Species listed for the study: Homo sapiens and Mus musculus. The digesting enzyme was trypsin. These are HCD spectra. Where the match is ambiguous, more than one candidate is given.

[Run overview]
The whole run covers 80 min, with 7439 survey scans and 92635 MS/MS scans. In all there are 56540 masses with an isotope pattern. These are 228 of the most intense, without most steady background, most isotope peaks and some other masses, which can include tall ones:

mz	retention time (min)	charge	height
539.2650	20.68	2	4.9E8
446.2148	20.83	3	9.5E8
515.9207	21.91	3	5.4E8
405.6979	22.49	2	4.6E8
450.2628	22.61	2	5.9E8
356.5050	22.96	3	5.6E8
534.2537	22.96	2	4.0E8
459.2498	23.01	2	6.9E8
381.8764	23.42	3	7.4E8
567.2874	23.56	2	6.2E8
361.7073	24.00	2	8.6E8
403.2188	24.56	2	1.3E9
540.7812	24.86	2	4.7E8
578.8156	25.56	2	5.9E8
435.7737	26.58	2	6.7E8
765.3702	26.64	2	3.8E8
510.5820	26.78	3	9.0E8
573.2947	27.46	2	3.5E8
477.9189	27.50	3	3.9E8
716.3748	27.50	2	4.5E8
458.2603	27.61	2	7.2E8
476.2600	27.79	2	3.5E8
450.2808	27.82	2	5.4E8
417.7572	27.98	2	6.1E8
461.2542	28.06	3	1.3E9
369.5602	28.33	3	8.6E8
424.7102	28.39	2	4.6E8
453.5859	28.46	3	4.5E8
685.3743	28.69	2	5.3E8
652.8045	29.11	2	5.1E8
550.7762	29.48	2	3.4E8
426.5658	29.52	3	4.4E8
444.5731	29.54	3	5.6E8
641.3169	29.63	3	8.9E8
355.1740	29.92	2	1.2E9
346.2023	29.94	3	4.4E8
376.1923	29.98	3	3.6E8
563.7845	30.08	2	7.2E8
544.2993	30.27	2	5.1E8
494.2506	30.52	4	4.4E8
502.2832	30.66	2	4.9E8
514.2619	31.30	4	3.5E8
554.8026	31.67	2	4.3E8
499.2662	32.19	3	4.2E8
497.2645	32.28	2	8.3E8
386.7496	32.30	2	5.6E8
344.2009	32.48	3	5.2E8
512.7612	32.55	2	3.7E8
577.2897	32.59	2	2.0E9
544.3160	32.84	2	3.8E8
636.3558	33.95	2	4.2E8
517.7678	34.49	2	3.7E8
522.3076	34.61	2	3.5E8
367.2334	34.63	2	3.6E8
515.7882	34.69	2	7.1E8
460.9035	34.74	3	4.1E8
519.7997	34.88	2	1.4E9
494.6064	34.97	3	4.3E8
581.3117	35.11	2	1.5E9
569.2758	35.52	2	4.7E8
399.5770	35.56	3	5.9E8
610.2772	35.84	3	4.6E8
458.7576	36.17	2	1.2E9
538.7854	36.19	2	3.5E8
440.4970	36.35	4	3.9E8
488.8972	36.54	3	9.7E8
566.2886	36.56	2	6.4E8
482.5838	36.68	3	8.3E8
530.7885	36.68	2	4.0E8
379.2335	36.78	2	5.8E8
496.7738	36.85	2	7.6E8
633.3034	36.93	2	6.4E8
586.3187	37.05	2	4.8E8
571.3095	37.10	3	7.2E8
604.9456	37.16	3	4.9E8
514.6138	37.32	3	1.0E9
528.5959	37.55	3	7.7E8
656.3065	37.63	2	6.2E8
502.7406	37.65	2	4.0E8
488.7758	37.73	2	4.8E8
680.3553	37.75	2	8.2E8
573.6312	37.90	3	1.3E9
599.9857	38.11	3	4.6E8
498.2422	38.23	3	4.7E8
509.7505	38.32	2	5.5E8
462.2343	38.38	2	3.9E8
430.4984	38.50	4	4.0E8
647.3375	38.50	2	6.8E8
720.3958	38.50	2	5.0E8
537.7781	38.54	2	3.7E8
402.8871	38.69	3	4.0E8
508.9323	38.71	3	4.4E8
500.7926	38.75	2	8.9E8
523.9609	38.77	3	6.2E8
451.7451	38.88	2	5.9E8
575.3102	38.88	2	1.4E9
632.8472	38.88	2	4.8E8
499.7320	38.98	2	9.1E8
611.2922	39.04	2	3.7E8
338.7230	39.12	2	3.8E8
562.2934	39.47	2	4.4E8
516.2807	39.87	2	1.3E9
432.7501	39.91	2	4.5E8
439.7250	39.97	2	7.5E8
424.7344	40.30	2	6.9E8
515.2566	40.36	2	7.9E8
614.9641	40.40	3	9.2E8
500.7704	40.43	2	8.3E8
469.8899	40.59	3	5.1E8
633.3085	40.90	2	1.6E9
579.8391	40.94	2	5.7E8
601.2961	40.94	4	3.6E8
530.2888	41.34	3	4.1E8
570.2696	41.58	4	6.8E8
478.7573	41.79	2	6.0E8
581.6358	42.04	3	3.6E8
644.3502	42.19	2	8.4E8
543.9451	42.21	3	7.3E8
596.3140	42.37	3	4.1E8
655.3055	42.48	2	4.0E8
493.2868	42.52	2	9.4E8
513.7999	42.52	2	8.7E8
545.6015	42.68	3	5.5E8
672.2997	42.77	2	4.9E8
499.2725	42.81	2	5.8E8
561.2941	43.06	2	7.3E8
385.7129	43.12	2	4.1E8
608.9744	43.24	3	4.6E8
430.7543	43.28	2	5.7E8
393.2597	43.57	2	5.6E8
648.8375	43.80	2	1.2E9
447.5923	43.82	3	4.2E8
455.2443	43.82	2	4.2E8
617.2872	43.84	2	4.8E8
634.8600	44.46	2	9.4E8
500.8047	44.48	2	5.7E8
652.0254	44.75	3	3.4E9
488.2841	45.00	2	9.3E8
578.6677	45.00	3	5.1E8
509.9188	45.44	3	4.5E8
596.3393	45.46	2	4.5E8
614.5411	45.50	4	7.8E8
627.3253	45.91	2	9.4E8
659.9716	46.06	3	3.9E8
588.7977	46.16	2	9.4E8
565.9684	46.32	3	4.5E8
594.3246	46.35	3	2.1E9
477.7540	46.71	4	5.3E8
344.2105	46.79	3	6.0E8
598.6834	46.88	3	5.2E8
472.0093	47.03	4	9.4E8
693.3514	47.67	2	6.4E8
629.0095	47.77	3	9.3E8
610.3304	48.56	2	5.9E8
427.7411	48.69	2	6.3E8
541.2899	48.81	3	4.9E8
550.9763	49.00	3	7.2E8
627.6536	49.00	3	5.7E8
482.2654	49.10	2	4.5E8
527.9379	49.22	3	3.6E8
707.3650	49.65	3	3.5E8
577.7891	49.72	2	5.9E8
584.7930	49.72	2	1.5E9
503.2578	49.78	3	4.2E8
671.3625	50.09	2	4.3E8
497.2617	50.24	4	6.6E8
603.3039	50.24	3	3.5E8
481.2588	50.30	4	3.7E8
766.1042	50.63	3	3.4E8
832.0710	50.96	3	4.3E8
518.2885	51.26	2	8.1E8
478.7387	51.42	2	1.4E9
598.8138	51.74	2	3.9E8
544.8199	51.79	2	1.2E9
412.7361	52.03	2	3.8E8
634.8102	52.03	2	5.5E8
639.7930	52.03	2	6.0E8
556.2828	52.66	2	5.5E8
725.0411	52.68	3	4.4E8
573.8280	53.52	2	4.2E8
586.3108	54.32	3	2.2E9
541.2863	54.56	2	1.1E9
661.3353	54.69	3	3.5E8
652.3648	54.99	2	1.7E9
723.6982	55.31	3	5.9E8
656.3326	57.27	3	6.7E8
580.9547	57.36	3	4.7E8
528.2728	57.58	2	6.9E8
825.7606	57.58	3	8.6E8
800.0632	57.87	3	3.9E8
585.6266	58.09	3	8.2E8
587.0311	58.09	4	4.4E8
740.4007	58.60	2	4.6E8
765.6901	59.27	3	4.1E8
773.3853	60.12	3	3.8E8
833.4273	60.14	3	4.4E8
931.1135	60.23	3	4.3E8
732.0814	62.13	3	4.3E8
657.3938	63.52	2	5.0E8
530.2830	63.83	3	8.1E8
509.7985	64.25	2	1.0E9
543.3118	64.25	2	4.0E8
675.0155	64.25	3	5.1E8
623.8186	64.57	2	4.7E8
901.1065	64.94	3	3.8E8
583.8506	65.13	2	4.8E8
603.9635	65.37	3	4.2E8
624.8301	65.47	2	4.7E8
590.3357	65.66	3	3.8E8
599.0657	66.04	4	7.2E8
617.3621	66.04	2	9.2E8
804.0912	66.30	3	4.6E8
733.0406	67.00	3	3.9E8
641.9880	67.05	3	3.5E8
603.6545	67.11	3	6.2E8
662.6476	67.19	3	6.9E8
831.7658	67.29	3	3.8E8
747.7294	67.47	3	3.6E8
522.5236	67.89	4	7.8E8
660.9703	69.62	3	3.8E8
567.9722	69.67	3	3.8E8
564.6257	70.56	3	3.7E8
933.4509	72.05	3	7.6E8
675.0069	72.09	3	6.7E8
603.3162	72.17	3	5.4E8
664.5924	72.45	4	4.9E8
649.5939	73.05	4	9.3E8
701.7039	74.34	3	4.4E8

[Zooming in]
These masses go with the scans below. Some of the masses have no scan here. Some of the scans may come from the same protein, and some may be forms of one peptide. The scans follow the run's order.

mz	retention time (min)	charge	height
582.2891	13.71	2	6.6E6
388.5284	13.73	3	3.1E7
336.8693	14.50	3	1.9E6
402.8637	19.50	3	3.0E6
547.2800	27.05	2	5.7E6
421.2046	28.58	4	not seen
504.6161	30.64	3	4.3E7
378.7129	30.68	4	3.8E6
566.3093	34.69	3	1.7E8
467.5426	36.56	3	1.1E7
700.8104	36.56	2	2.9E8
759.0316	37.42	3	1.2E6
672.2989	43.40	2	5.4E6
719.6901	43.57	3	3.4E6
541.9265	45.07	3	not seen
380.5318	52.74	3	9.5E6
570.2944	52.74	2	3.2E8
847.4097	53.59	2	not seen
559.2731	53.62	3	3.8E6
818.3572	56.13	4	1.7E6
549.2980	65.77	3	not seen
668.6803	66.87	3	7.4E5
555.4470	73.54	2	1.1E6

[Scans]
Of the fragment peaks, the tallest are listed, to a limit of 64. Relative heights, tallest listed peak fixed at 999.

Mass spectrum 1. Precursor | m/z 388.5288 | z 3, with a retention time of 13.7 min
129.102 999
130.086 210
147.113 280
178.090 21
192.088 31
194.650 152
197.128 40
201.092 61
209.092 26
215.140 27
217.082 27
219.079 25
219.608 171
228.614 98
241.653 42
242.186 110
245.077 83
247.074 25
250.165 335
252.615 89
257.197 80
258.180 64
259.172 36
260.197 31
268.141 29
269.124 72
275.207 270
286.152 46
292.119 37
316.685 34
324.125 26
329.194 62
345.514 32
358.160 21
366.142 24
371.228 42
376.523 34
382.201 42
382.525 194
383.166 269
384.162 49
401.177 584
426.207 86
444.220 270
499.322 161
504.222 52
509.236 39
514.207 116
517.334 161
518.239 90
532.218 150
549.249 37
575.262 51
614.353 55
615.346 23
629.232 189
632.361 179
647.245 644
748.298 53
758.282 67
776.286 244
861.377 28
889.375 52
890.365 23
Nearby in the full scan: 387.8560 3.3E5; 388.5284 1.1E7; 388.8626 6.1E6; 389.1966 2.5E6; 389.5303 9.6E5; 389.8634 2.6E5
Interpreted peaks: 129.102 (y1-H2O), 647.245 (b5), 401.177 (b3), 250.165 (y4-H2O^2+), 147.113 (y1), 275.207 (y2), 383.166 (b3-H2O), 776.286 (b6), 130.086 (y1-NH3), 382.525 (precursor-H2O^3+), 629.232 (b5-H2O), 632.361 (y5), 517.334 (y4), 499.322 (y4-H2O), 194.650 (y3^2+), 532.218 (b4), 514.207 (b4-H2O), 242.186 (int LK), 245.077 (int DE), 257.197 (y2-H2O), 269.124 (b2-NH3), 758.282 (b6-H2O), 258.180 (y2-NH3), 201.092 (b3^2+), 614.353 (y5-H2O), 889.375 (b7), 504.222 (a4), 286.152 (b2), 371.228 (int ELK), 382.201 (y6^2+), 509.236 (b8^2+), 259.172 (y4^2+), 316.685 (y5^2+), 345.514 (y8^3+), 192.088 (b3-H2O^2+), 268.141 (b2-H2O), 861.377 (a7), 217.082 (int DE-CO), 324.125 (b5^2+), 219.079 (int DM-CO), 247.074 (int DM), 358.160 (int DEL)
Best match: ERDMDELKK
Reliability: 0.99
Also possible: none close

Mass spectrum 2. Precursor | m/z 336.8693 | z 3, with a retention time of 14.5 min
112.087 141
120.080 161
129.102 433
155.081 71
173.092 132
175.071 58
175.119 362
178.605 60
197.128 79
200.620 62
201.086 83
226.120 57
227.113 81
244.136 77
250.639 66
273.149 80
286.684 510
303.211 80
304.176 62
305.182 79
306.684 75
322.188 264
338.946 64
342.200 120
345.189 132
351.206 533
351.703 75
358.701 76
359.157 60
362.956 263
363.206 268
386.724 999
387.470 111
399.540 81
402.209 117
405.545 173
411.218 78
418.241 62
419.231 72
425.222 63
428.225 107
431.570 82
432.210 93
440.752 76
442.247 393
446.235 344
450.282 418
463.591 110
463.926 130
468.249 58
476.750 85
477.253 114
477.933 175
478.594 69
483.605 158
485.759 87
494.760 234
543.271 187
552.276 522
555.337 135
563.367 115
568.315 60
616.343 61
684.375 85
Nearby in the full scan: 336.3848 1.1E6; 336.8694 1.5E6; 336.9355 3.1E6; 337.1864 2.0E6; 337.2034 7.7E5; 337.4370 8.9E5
Interpreted peaks: 129.102 (y1-H2O), 450.282 (y3), 446.235 (b4), 120.080 (F immonium), 112.087 (R-NH3 immonium), 345.189 (b3), 563.367 (y4), 428.225 (b4-H2O), 227.113 (b2-NH3), 303.211 (y2), 244.136 (b2), 418.241 (a4)
Best match: SRTTLFRK
Reliability: 0.90
Also possible: none close

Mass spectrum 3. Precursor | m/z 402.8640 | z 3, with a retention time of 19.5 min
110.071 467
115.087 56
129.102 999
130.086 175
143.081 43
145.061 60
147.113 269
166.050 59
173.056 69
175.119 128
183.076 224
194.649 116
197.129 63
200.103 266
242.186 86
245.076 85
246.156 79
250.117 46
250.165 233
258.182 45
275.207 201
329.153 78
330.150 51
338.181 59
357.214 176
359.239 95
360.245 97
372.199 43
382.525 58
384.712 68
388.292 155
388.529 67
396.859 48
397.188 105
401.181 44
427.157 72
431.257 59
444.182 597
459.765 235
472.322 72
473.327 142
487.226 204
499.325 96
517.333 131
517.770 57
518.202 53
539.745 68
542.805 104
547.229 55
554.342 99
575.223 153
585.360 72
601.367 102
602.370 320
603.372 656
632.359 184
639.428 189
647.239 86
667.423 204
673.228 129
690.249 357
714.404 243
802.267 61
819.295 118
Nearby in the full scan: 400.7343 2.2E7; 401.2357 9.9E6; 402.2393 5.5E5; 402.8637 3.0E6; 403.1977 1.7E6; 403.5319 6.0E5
Relative to scan 1, this peptide measures about 43.01 Da heavier. Shared peaks include that scan's y1, y2, y3^2+, y4 and y5. Shifted by that mass: scan 1's b2 to 329.153, b3 to 444.182, b4 to 575.223, b5 to 690.249, b6 to 819.295.
Interpreted peaks: 129.102 (y1-H2O), 444.182 (b3), 690.249 (b5), 147.113 (y1), 250.165 (y4-H2O^2+), 275.207 (y2), 632.359 (y5), 130.086 (y1-NH3), 388.292 (y3), 575.223 (b4), 517.333 (y4), 673.228 (b5-NH3), 819.295 (b6), 194.649 (y3^2+), 397.188 (precursor-NH3^3+), 499.325 (y4-H2O), 329.153 (b2), 427.157 (b3-NH3), 173.056 (b1), 802.267 (b6-NH3), 145.061 (a1), 517.770 (y8^2+), 547.229 (a4), 518.202 (int RDMD), 396.859 (precursor-H2O^3+), 258.182 (y2-NH3)
Best match: (+43.01)-ERDMDELKK
Reliability: 0.85
Also possible: none close

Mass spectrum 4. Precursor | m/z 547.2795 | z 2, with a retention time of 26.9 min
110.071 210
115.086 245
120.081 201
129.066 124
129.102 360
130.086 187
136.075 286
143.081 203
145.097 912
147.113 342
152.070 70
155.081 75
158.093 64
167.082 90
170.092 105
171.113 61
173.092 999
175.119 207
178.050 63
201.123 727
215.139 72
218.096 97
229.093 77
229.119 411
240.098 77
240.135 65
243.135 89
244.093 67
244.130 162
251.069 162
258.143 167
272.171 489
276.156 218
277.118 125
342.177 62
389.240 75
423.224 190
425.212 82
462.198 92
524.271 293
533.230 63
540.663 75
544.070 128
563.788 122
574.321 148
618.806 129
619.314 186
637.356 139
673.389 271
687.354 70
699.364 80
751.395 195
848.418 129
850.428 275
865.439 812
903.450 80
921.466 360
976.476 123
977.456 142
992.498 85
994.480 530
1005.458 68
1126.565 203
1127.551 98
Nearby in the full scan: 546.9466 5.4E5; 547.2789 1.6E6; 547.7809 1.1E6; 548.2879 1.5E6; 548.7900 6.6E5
Interpreted peaks: 865.439 (y7), 201.123 (a2), 994.480 (y8), 229.119 (b2), 129.102 (y1-H2O), 147.113 (y1), 524.271 (y4), 276.156 (y2), 120.081 (F immonium), 751.395 (y6), 423.224 (y3), 130.086 (y1-NH3), 258.143 (y2-H2O), 977.456 (y8-NH3), 637.356 (y5), 848.418 (y7-NH3), 976.476 (y8-H2O), 342.177 (int NNL)
Best match: VENNLTFEK
Reliability: 0.99
Also possible: none close

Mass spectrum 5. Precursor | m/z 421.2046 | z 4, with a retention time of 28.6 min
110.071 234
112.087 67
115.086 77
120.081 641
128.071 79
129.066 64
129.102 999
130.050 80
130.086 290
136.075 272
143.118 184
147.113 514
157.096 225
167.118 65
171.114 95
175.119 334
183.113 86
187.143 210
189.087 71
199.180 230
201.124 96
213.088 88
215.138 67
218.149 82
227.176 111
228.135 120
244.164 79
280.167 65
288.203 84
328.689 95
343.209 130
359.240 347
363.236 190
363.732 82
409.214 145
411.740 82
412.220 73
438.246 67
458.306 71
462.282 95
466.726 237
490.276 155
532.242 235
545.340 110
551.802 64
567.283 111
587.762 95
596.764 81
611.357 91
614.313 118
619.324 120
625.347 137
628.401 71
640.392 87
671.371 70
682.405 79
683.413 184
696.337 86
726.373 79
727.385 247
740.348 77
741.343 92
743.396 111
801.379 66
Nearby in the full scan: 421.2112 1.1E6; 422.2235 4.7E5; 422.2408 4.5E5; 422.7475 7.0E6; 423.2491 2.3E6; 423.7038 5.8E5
Interpreted peaks: 120.081 (b2-NH3^2+), 175.119 (y1), 466.726 (y7^2+), 532.242 (y8^2+), 490.276 (b4), 409.214 (y6^2+), 343.209 (b3), 619.324 (b5), 462.282 (a4), 587.762 (y9-H2O^2+), 596.764 (y9^2+), 112.087 (R-NH3 immonium), 280.167 (y4^2+)
Best match: RVSFEMDEEERVR
Reliability: 0.99
Also possible: none close

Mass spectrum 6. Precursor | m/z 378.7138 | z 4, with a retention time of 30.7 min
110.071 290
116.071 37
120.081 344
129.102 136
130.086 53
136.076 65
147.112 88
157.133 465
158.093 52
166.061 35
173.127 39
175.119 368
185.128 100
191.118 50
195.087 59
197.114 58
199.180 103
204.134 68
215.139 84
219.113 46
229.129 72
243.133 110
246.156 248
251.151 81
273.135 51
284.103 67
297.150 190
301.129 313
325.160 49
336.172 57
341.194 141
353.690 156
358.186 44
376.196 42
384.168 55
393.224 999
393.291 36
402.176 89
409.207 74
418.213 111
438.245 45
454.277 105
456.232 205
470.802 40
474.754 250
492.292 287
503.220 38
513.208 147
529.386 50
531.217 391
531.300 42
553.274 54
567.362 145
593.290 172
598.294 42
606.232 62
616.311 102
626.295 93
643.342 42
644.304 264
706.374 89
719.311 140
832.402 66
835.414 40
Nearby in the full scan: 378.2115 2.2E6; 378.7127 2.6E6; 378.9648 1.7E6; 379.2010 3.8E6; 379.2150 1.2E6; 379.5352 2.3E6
Interpreted peaks: 110.071 (H immonium), 567.362 (y5), 341.194 (y3), 129.102 (y1-H2O), 454.277 (y4), 199.180 (a2), 147.112 (y1), 204.134 (y2), 832.402 (b7), 130.086 (y1-NH3), 643.342 (y11^2+)
Best match: ILDRC(+57.02)SSILLHGK
Reliability: 0.90
Also possible: none close
Likely also present: YHTEIVFAR, 3+, precursor 379.20. Ions: 175.119 (y1), 246.156 (y2), 301.129 (b2), 393.224 (y3), 402.176 (b3), 492.292 (y4), 531.217 (b4), 644.304 (b5)

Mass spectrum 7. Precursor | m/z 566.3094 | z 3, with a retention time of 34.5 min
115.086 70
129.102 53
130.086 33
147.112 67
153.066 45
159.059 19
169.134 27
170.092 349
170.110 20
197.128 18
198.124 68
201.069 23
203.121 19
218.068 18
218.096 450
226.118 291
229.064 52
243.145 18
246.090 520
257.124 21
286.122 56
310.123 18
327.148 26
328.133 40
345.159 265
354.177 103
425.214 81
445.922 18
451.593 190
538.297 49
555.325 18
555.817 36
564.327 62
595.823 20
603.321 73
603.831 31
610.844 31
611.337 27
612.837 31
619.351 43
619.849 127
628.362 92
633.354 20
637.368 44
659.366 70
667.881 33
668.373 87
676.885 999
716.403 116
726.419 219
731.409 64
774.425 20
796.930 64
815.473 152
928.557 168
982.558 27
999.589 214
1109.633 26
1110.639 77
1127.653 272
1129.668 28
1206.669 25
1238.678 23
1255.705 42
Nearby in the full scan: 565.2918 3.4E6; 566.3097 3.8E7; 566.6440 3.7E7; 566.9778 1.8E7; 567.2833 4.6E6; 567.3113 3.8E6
Interpreted peaks: 676.885 (y12^2+), 246.090 (b2), 218.096 (a2), 226.118 (int PQ), 1127.653 (y10), 345.159 (b3), 726.419 (y13^2+), 999.589 (y9), 451.593 (y12^3+), 928.557 (y8), 815.473 (y7), 619.849 (y11-NH3^2+), 716.403 (y6), 354.177 (int PQQ), 628.362 (y11^2+), 668.373 (y12-NH3^2+), 425.214 (int PQQA), 603.321 (y5), 198.124 (int PQ-CO), 147.112 (y1), 564.327 (y10^2+), 129.102 (y1-H2O), 229.064 (b2-NH3), 538.297 (int PQQAL), 637.368 (int PQQALV), 619.351 (y11-H2O^2+), 1255.705 (y11), 328.133 (b3-NH3), 555.817 (y10-NH3^2+), 667.881 (y12-H2O^2+), 130.086 (y1-NH3), 982.558 (y9-NH3), 169.134 (int VP-CO), 327.148 (b3-H2O), 1109.633 (y10-H2O), 1238.678 (y11-NH3), 257.124 (int QQ), 197.128 (int VP), 555.325 (y10-H2O^2+)
Best match: NMVPQQALVIRNGEK
Reliability: 0.99
Also possible: none close

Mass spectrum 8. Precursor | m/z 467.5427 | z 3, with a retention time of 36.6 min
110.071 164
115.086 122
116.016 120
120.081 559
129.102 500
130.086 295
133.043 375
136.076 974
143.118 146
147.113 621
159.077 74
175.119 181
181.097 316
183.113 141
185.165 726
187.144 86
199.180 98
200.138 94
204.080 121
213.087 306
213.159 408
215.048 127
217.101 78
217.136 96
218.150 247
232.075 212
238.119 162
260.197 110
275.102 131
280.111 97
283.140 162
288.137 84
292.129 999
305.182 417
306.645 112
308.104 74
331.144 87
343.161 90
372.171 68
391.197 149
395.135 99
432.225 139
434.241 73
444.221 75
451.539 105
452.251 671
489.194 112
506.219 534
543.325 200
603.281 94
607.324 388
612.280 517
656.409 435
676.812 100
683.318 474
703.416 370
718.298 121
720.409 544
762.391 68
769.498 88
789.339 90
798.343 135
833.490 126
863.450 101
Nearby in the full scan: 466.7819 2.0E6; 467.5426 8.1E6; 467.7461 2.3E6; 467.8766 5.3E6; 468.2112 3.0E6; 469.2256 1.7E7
Interpreted peaks: 292.129 (b2), 136.076 (Y immonium), 452.251 (y4), 147.113 (y1), 120.081 (F immonium), 506.219 (b4), 612.280 (y5), 129.102 (y1-H2O), 683.318 (y6), 305.182 (y3), 133.043 (C(cam) immonium), 213.087 (int DP), 130.086 (y1-NH3), 218.150 (y2), 232.075 (int AC(+57.02)), 391.197 (b3), 798.343 (y7), 275.102 (b2-NH3), 718.298 (b6), 204.080 (int AC(+57.02)-CO), 489.194 (b4-NH3), 306.645 (y5^2+), 280.111 (int C(+57.02)F-CO), 603.281 (b5), 200.138 (y2-H2O), 343.161 (int QVD), 789.339 (b7), 308.104 (int C(+57.02)F), 159.077 (int SA), 434.241 (y4-H2O)
Best match: YQVDPDAC(+57.02)FSAK
Reliability: 0.99
Also possible: none close

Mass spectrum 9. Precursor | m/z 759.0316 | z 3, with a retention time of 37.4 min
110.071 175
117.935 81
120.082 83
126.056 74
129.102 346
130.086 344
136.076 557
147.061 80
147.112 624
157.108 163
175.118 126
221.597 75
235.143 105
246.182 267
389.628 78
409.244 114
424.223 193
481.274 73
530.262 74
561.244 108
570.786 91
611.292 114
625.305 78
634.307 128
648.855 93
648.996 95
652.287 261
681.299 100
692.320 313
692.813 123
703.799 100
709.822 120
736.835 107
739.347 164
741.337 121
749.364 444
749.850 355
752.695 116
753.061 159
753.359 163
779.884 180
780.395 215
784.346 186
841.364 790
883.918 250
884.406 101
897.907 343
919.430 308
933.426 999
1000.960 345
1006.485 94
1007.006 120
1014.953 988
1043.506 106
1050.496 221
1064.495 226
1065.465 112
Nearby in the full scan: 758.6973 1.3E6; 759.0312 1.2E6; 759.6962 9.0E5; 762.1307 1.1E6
Interpreted peaks: 933.426 (b15^2+), 1014.953 (b16^2+), 841.364 (b13^2+), 147.112 (y1), 136.076 (Y immonium), 129.102 (y1-H2O), 130.086 (y1-NH3), 897.907 (b14^2+), 246.182 (y2), 652.287 (b10^2+), 1064.495 (b17^2+), 1050.496 (y17-H2O^2+), 784.346 (b12^2+), 752.695 (precursor-H2O^3+), 409.244 (y3), 530.262 (b8^2+)
Best match: RPVQMMC(+57.02)REDTYNLAYVK isolated at M+1
Reliability: 0.90
Also possible: none close

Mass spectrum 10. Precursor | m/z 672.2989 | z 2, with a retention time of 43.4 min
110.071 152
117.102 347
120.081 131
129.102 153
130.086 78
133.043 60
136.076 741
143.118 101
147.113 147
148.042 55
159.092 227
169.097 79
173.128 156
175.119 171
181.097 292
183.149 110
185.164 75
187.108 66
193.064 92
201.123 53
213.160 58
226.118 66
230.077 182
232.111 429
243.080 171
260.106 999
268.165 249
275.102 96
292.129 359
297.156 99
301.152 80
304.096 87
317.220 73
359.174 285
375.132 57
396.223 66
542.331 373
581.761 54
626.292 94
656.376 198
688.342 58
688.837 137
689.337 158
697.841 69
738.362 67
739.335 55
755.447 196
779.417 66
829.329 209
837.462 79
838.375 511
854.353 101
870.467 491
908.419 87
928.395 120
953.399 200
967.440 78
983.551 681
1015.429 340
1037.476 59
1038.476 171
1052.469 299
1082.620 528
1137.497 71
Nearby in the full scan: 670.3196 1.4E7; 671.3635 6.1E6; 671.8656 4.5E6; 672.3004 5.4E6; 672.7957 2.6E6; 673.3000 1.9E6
Against scan 8, the neutral mass is about 57.02 Da lighter. Shared peaks include scan 8's b2 and y1. Moved by the same mass: scan 8's y6 to 626.292.
Interpreted peaks: 136.076 (Y immonium), 838.375 (y8), 292.129 (b2), 1052.469 (y10), 953.399 (y9), 129.102 (y1-H2O), 147.113 (y1), 120.081 (F immonium), 275.102 (b2-NH3), 626.292 (y6), 130.086 (y1-NH3), 581.761 (y11-H2O^2+), 201.123 (y2-NH3)
Best match: YQVDPDACFSAK
Reliability: 0.90
Also possible: none close

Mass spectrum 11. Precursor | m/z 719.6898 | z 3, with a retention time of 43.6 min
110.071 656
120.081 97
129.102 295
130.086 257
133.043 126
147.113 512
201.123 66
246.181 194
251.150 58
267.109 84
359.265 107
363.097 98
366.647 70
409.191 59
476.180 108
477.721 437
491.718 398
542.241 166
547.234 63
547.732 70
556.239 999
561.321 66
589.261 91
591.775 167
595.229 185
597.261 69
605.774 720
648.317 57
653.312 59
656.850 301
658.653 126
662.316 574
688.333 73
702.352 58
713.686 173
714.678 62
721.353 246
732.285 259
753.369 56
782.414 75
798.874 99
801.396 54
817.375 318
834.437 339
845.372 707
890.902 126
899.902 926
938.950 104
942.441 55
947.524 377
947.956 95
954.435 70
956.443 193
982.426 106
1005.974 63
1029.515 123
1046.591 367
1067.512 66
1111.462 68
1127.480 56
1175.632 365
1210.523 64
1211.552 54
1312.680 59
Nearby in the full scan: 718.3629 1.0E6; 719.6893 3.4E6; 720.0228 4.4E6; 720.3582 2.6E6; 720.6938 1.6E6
Interpreted peaks: 556.239 (b8^2+), 899.902 (b14^2+), 605.774 (b9^2+), 845.372 (b6), 110.071 (H immonium), 662.316 (b10^2+), 147.113 (y1), 491.718 (b7^2+), 947.524 (y8), 1046.591 (y9), 1175.632 (y10), 834.437 (y7), 817.375 (a6), 656.850 (y11^2+), 129.102 (y1-H2O), 732.285 (b5), 130.086 (y1-NH3), 721.353 (y6), 246.181 (y2), 956.443 (b15^2+), 595.229 (b4), 713.686 (precursor-H2O^3+), 133.043 (a1), 890.902 (b14-H2O^2+), 476.180 (int LC(+57.02)SD), 359.265 (y3), 982.426 (b7), 798.874 (b12^2+), 363.097 (int C(+57.02)SD), 267.109 (int HE), 547.732 (b8-NH3^2+), 954.435 (a7), 366.647 (b5^2+), 597.261 (b9-NH3^2+), 1111.462 (b8), 561.321 (y5), 547.234 (b8-H2O^2+), 1005.974 (b16^2+), 1312.680 (y11), 409.191 (int RDH), 653.312 (b10-H2O^2+), 251.150 (int HL)
Best match: C(+57.02)YRDHLHEVLLC(+57.02)SDLVK
Reliability: 0.99
Also possible: none close

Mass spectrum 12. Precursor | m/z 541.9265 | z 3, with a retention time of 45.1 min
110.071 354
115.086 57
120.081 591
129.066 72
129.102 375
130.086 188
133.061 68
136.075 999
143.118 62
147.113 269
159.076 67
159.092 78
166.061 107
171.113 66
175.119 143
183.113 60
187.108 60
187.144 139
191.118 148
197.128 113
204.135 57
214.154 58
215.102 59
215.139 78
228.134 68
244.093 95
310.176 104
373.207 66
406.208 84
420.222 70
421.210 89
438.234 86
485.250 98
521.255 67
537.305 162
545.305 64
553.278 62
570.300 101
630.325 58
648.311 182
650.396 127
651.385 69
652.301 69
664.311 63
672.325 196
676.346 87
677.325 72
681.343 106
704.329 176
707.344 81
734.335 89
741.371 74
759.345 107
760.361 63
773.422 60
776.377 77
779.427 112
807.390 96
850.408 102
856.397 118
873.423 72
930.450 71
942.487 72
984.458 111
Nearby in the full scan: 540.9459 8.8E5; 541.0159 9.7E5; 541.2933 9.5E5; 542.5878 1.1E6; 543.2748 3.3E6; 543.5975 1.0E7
Interpreted peaks: 136.075 (Y immonium), 120.081 (F immonium), 110.071 (H immonium), 648.311 (y4), 175.119 (y1), 856.397 (y6-NH3), 759.345 (y5-NH3), 485.250 (y3), 734.335 (b6-NH3), 159.092 (W immonium), 776.377 (y5), 873.423 (y6), 930.450 (y7), 214.154 (a2)
Best match: QLWHEGPQYFYR
Reliability: 0.99
Also possible: none close

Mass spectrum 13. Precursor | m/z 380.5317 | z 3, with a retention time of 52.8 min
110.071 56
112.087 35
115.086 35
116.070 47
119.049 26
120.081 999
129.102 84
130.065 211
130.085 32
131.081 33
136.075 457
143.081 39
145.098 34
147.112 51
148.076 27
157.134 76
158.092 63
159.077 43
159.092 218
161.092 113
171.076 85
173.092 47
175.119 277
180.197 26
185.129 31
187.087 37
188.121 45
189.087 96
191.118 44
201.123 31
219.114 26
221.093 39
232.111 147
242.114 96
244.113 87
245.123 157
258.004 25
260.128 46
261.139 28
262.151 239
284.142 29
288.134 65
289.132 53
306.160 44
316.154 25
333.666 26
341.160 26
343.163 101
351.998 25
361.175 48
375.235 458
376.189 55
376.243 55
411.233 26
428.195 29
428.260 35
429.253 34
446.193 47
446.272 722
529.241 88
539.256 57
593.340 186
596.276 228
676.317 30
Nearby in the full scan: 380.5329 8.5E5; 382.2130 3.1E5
Interpreted peaks: 120.081 (F immonium), 446.272 (y4), 375.235 (y3), 175.119 (y1), 262.151 (y2), 159.092 (W immonium), 593.340 (y5), 245.123 (y2-NH3), 161.092 (a2), 343.163 (b4-H2O), 189.087 (b2), 242.114 (b3-H2O), 529.241 (b5-H2O), 171.076 (b2-H2O), 157.134 (int AL-CO), 288.134 (int TW), 158.092 (y1-NH3), 361.175 (b4), 173.092 (int AT), 260.128 (b3), 188.121 (y3^2+), 191.118 (int FA-CO), 159.077 (int SA), 112.087 (R-NH3 immonium), 428.260 (y4-H2O), 145.098 (int AT-CO), 131.081 (int SA-CO), 201.123 (int LS), 185.129 (int AL), 676.317 (b6-H2O), 219.114 (int FA)
Best match: TSATWFALSR
Reliability: 0.99
Also possible: none close

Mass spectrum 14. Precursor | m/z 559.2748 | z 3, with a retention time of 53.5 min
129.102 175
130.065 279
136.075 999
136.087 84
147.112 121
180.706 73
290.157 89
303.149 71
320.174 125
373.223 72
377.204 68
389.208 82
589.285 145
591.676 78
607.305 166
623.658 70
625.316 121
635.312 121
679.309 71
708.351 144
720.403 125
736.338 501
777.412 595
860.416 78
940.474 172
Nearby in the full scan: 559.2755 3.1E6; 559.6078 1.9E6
Interpreted peaks: 136.075 (Y immonium), 777.412 (y7), 736.338 (b5), 129.102 (y1-H2O), 940.474 (y8), 607.305 (b4), 589.285 (b4-H2O), 320.174 (b2), 720.403 (y6), 147.112 (y1), 389.208 (y7^2+), 303.149 (b2-NH3), 377.204 (y3)
Best match: YRWTEYGLT(-18.01)FTEK
Reliability: 0.65
Also possible: YRWTEYGLTFT(-18.01)EK (0.05)

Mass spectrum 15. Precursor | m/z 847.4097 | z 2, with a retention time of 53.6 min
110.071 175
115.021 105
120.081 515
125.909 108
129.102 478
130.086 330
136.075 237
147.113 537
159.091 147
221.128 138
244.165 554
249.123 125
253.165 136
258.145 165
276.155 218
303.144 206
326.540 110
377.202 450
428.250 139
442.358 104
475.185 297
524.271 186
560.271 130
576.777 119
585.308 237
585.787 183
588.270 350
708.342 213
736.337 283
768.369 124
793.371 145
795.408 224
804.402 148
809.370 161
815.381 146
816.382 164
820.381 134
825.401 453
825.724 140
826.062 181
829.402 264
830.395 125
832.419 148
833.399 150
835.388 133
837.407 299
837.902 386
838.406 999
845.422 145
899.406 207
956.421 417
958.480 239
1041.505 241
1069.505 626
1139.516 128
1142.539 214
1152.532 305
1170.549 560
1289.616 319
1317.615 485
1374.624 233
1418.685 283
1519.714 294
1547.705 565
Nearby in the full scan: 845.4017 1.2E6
Interpreted peaks: 838.406 (precursor-H2O^2+), 1069.505 (b8), 1547.705 (b12), 1170.549 (b9), 147.113 (y1), 120.081 (F immonium), 1317.615 (b10), 129.102 (y1-H2O), 377.202 (y3), 956.421 (b7), 130.086 (y1-NH3), 1152.532 (b9-H2O), 1519.714 (a12), 736.337 (b5), 1418.685 (b11), 1041.505 (a8), 958.480 (y8), 136.075 (Y immonium), 276.155 (y2), 708.342 (a5), 899.406 (b6), 303.144 (b2-NH3), 524.271 (y4), 585.787 (b9^2+), 258.145 (y2-H2O), 159.091 (W immonium), 221.128 (int TF-CO), 249.123 (int TF), 576.777 (b9-H2O^2+)
Best match: YRWTEYGLTFTEK
Reliability: 0.99
Also possible: none close

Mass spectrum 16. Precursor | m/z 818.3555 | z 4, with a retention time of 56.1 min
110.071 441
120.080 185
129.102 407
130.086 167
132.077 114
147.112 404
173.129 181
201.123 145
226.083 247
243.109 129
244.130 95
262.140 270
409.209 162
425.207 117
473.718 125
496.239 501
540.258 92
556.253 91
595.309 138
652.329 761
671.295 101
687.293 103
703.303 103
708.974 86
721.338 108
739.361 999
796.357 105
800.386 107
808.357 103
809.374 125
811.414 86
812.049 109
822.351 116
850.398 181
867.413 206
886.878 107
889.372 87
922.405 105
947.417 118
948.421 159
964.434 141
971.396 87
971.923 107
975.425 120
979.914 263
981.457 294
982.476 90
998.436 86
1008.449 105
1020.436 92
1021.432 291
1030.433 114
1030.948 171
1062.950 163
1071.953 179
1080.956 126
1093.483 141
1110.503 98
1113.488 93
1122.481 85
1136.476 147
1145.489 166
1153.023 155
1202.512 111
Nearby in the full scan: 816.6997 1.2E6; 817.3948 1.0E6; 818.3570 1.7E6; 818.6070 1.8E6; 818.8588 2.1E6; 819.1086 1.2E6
Interpreted peaks: 739.361 (y7), 652.329 (y6), 496.239 (y4), 110.071 (H immonium), 129.102 (y1-H2O), 147.112 (y1), 981.457 (y9), 1021.432 (b17-H2O^2+), 262.140 (y2), 979.914 (b16^2+), 867.413 (y8), 120.080 (F immonium), 850.398 (y8-NH3), 173.129 (int TV-CO), 1071.953 (b18-H2O^2+), 130.086 (y1-NH3), 1145.489 (b19^2+), 409.209 (y3), 1136.476 (b19-H2O^2+), 201.123 (int TV), 1093.483 (y10-NH3), 964.434 (y9-NH3), 595.309 (y5), 243.109 (int NQ), 1080.956 (b18^2+), 425.207 (y8-H2O^2+), 822.351 (b13^2+), 1030.433 (b17^2+), 1202.512 (b20^2+), 886.878 (b14^2+), 922.405 (b15^2+), 687.293 (b17^3+), 1110.503 (y10), 244.130 (y2-H2O), 556.253 (b5), 889.372 (b7), 971.396 (b16-NH3^2+)
Best match: M(+15.99)TVAHM(+15.99)WFDNQIHEADTTENQSGVSFDK
Reliability: 0.95
Also possible: none close

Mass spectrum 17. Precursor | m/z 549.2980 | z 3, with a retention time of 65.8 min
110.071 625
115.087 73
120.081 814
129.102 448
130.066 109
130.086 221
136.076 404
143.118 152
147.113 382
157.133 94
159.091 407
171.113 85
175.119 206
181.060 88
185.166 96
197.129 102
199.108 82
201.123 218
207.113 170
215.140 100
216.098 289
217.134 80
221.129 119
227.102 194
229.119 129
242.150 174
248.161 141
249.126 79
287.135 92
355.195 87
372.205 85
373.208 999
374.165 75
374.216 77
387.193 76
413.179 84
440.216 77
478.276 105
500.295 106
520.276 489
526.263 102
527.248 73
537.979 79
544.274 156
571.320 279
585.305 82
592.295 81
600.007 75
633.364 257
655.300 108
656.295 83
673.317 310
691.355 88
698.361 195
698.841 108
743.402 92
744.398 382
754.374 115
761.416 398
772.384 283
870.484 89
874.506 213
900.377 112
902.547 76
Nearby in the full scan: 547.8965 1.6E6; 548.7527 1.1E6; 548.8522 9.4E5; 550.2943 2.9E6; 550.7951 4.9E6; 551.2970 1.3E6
Interpreted peaks: 373.208 (y3), 120.081 (F immonium), 520.276 (y4), 129.102 (y1-H2O), 761.416 (y6), 744.398 (y6-NH3), 147.113 (y1), 673.317 (b7), 216.098 (b2), 772.384 (b8), 633.364 (y5), 130.086 (y1-NH3), 201.123 (int EV-CO), 874.506 (y7), 227.102 (int PE), 242.150 (int IQ), 544.274 (b6), 143.118 (int GI-CO), 229.119 (int EV), 754.374 (b8-H2O), 130.066 (y2-NH3^2+), 655.300 (b7-H2O), 526.263 (b6-H2O), 287.135 (b3), 743.402 (y6-H2O), 355.195 (y3-H2O), 372.205 (y6-H2O^2+), 171.113 (int GI), 413.179 (b5-H2O), 656.295 (b7-NH3), 199.108 (int PE-CO), 374.165 (b4), 527.248 (b6-NH3)
Best match: SQASGIEVIQLFPEK
Reliability: 0.99
Also possible: none close

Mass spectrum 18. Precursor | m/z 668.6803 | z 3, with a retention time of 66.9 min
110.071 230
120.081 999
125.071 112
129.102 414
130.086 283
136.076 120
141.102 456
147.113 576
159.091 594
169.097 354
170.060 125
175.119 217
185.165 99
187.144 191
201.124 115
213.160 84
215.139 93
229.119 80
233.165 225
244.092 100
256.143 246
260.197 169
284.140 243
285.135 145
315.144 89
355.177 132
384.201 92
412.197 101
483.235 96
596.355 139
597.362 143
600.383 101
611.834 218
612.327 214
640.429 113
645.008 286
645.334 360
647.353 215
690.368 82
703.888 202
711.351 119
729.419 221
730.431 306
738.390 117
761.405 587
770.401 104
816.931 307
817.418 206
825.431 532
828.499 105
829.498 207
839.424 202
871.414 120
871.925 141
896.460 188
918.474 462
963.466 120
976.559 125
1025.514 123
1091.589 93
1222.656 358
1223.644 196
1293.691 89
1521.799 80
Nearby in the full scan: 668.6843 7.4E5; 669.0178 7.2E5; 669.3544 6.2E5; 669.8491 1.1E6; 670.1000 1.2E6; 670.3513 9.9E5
Interpreted peaks: 120.081 (F immonium), 159.091 (W immonium), 761.405 (y13^2+), 147.113 (y1), 825.431 (y14^2+), 918.474 (y15^2+), 141.102 (a2), 129.102 (y1-H2O), 1222.656 (y10), 169.097 (b2), 816.931 (y14-NH3^2+), 130.086 (y1-NH3), 256.143 (int PW-CO), 284.140 (int PW), 611.834 (y10^2+), 647.353 (y11^2+), 703.888 (y12^2+), 260.197 (y2), 355.177 (b3), 711.351 (b6), 201.124 (int DL-CO), 412.197 (int PWQ), 244.092 (int QD), 483.235 (b4), 1293.691 (y11), 315.144 (int WQ), 229.119 (int DL), 1521.799 (y13)
Best match: APWQDLAPQDRFFTALK
Reliability: 0.99
Also possible: none close

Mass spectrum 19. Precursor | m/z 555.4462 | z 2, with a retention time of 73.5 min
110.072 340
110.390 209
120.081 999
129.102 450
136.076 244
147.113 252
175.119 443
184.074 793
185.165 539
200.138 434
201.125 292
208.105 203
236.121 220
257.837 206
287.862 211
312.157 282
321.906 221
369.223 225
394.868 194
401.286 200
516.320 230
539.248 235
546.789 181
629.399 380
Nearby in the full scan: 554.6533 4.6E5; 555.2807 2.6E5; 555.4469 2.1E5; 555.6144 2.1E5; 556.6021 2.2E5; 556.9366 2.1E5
Interpreted peaks: -
Best match: none found

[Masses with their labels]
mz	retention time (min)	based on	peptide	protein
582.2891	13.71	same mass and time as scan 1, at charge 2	ERDMDELKK	Atp1a1
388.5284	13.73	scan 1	ERDMDELKK	Atp1a1
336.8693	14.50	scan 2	SRTTLFRK	Aifm1
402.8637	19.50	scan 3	(+43.01)-ERDMDELKK	Atp1a1
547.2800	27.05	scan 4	VENNLTFEK	Serpinb9
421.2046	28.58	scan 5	RVSFEMDEEERVR	Chchd6
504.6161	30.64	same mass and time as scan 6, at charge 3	ILDRC(+57.02)SSILLHGK	Atp1a1
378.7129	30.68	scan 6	ILDRC(+57.02)SSILLHGK	Atp1a1
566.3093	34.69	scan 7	NMVPQQALVIRNGEK	Atp1a1
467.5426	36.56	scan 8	YQVDPDAC(+57.02)FSAK	Vdac1
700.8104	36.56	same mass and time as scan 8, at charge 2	YQVDPDAC(+57.02)FSAK	Vdac1
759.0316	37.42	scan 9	RPVQMMC(+57.02)REDTYNLAYVK isolated at M+1	Serpinb9
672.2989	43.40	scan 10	YQVDPDACFSAK	Vdac1
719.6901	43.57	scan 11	C(+57.02)YRDHLHEVLLC(+57.02)SDLVK	Chchd6
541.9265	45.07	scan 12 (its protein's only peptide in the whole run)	QLWHEGPQYFYR	SLC25A53 (rests on one peptide)
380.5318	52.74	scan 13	TSATWFALSR	Atp1a1
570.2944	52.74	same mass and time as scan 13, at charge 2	TSATWFALSR	Atp1a1
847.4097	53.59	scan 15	YRWTEYGLTFTEK	Vdac1
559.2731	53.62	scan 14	YRWTEYGLT(-18.01)FTEK (uncertain)	Vdac1, if the peptide is right
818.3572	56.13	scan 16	M(+15.99)TVAHM(+15.99)WFDNQIHEADTTENQSGVSFDK	Atp1a1
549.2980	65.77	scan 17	SQASGIEVIQLFPEK	Aifm1
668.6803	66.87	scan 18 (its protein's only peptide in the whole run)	APWQDLAPQDRFFTALK	Uncharacterized protein C15orf61 homolog (Q0VG49) (rests on one peptide)
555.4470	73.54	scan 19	no label	-

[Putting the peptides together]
- Scans 1, 3, 6, 7, 13 and 16: 5 peptides of Sodium/potassium-transporting ATPase subunit alpha-1 (Atp1a1, Q8VDN2). These scans cover residues 29-37, 163-177, 386-423 and 514-526 of its 1023 residues.
- Scans 2 and 17: 2 peptides of Apoptosis-inducing factor 1, mitochondrial (Aifm1, Q9Z0X1). These scans cover residues 278-285 and 322-336 of its 612 residues.
- Scans 4 and 9: 2 peptides of Leukocyte elastase inhibitor (Serpinb9, O08797). These scans cover residues 193-210 and 242-250 of its 374 residues.
- Scans 5 and 11: 2 peptides of MICOS complex subunit Mic25 (Chchd6, Q91VN4). These scans cover residues 11-23 and 245-261 of its 273 residues.
- Scans 8, 10 and 15: 2 peptides of Non-selective voltage-gated ion channel VDAC1 (Vdac1, Q60932). These scans cover residues 75-87 and 238-249 of its 296 residues. Scan 14 may belong here too.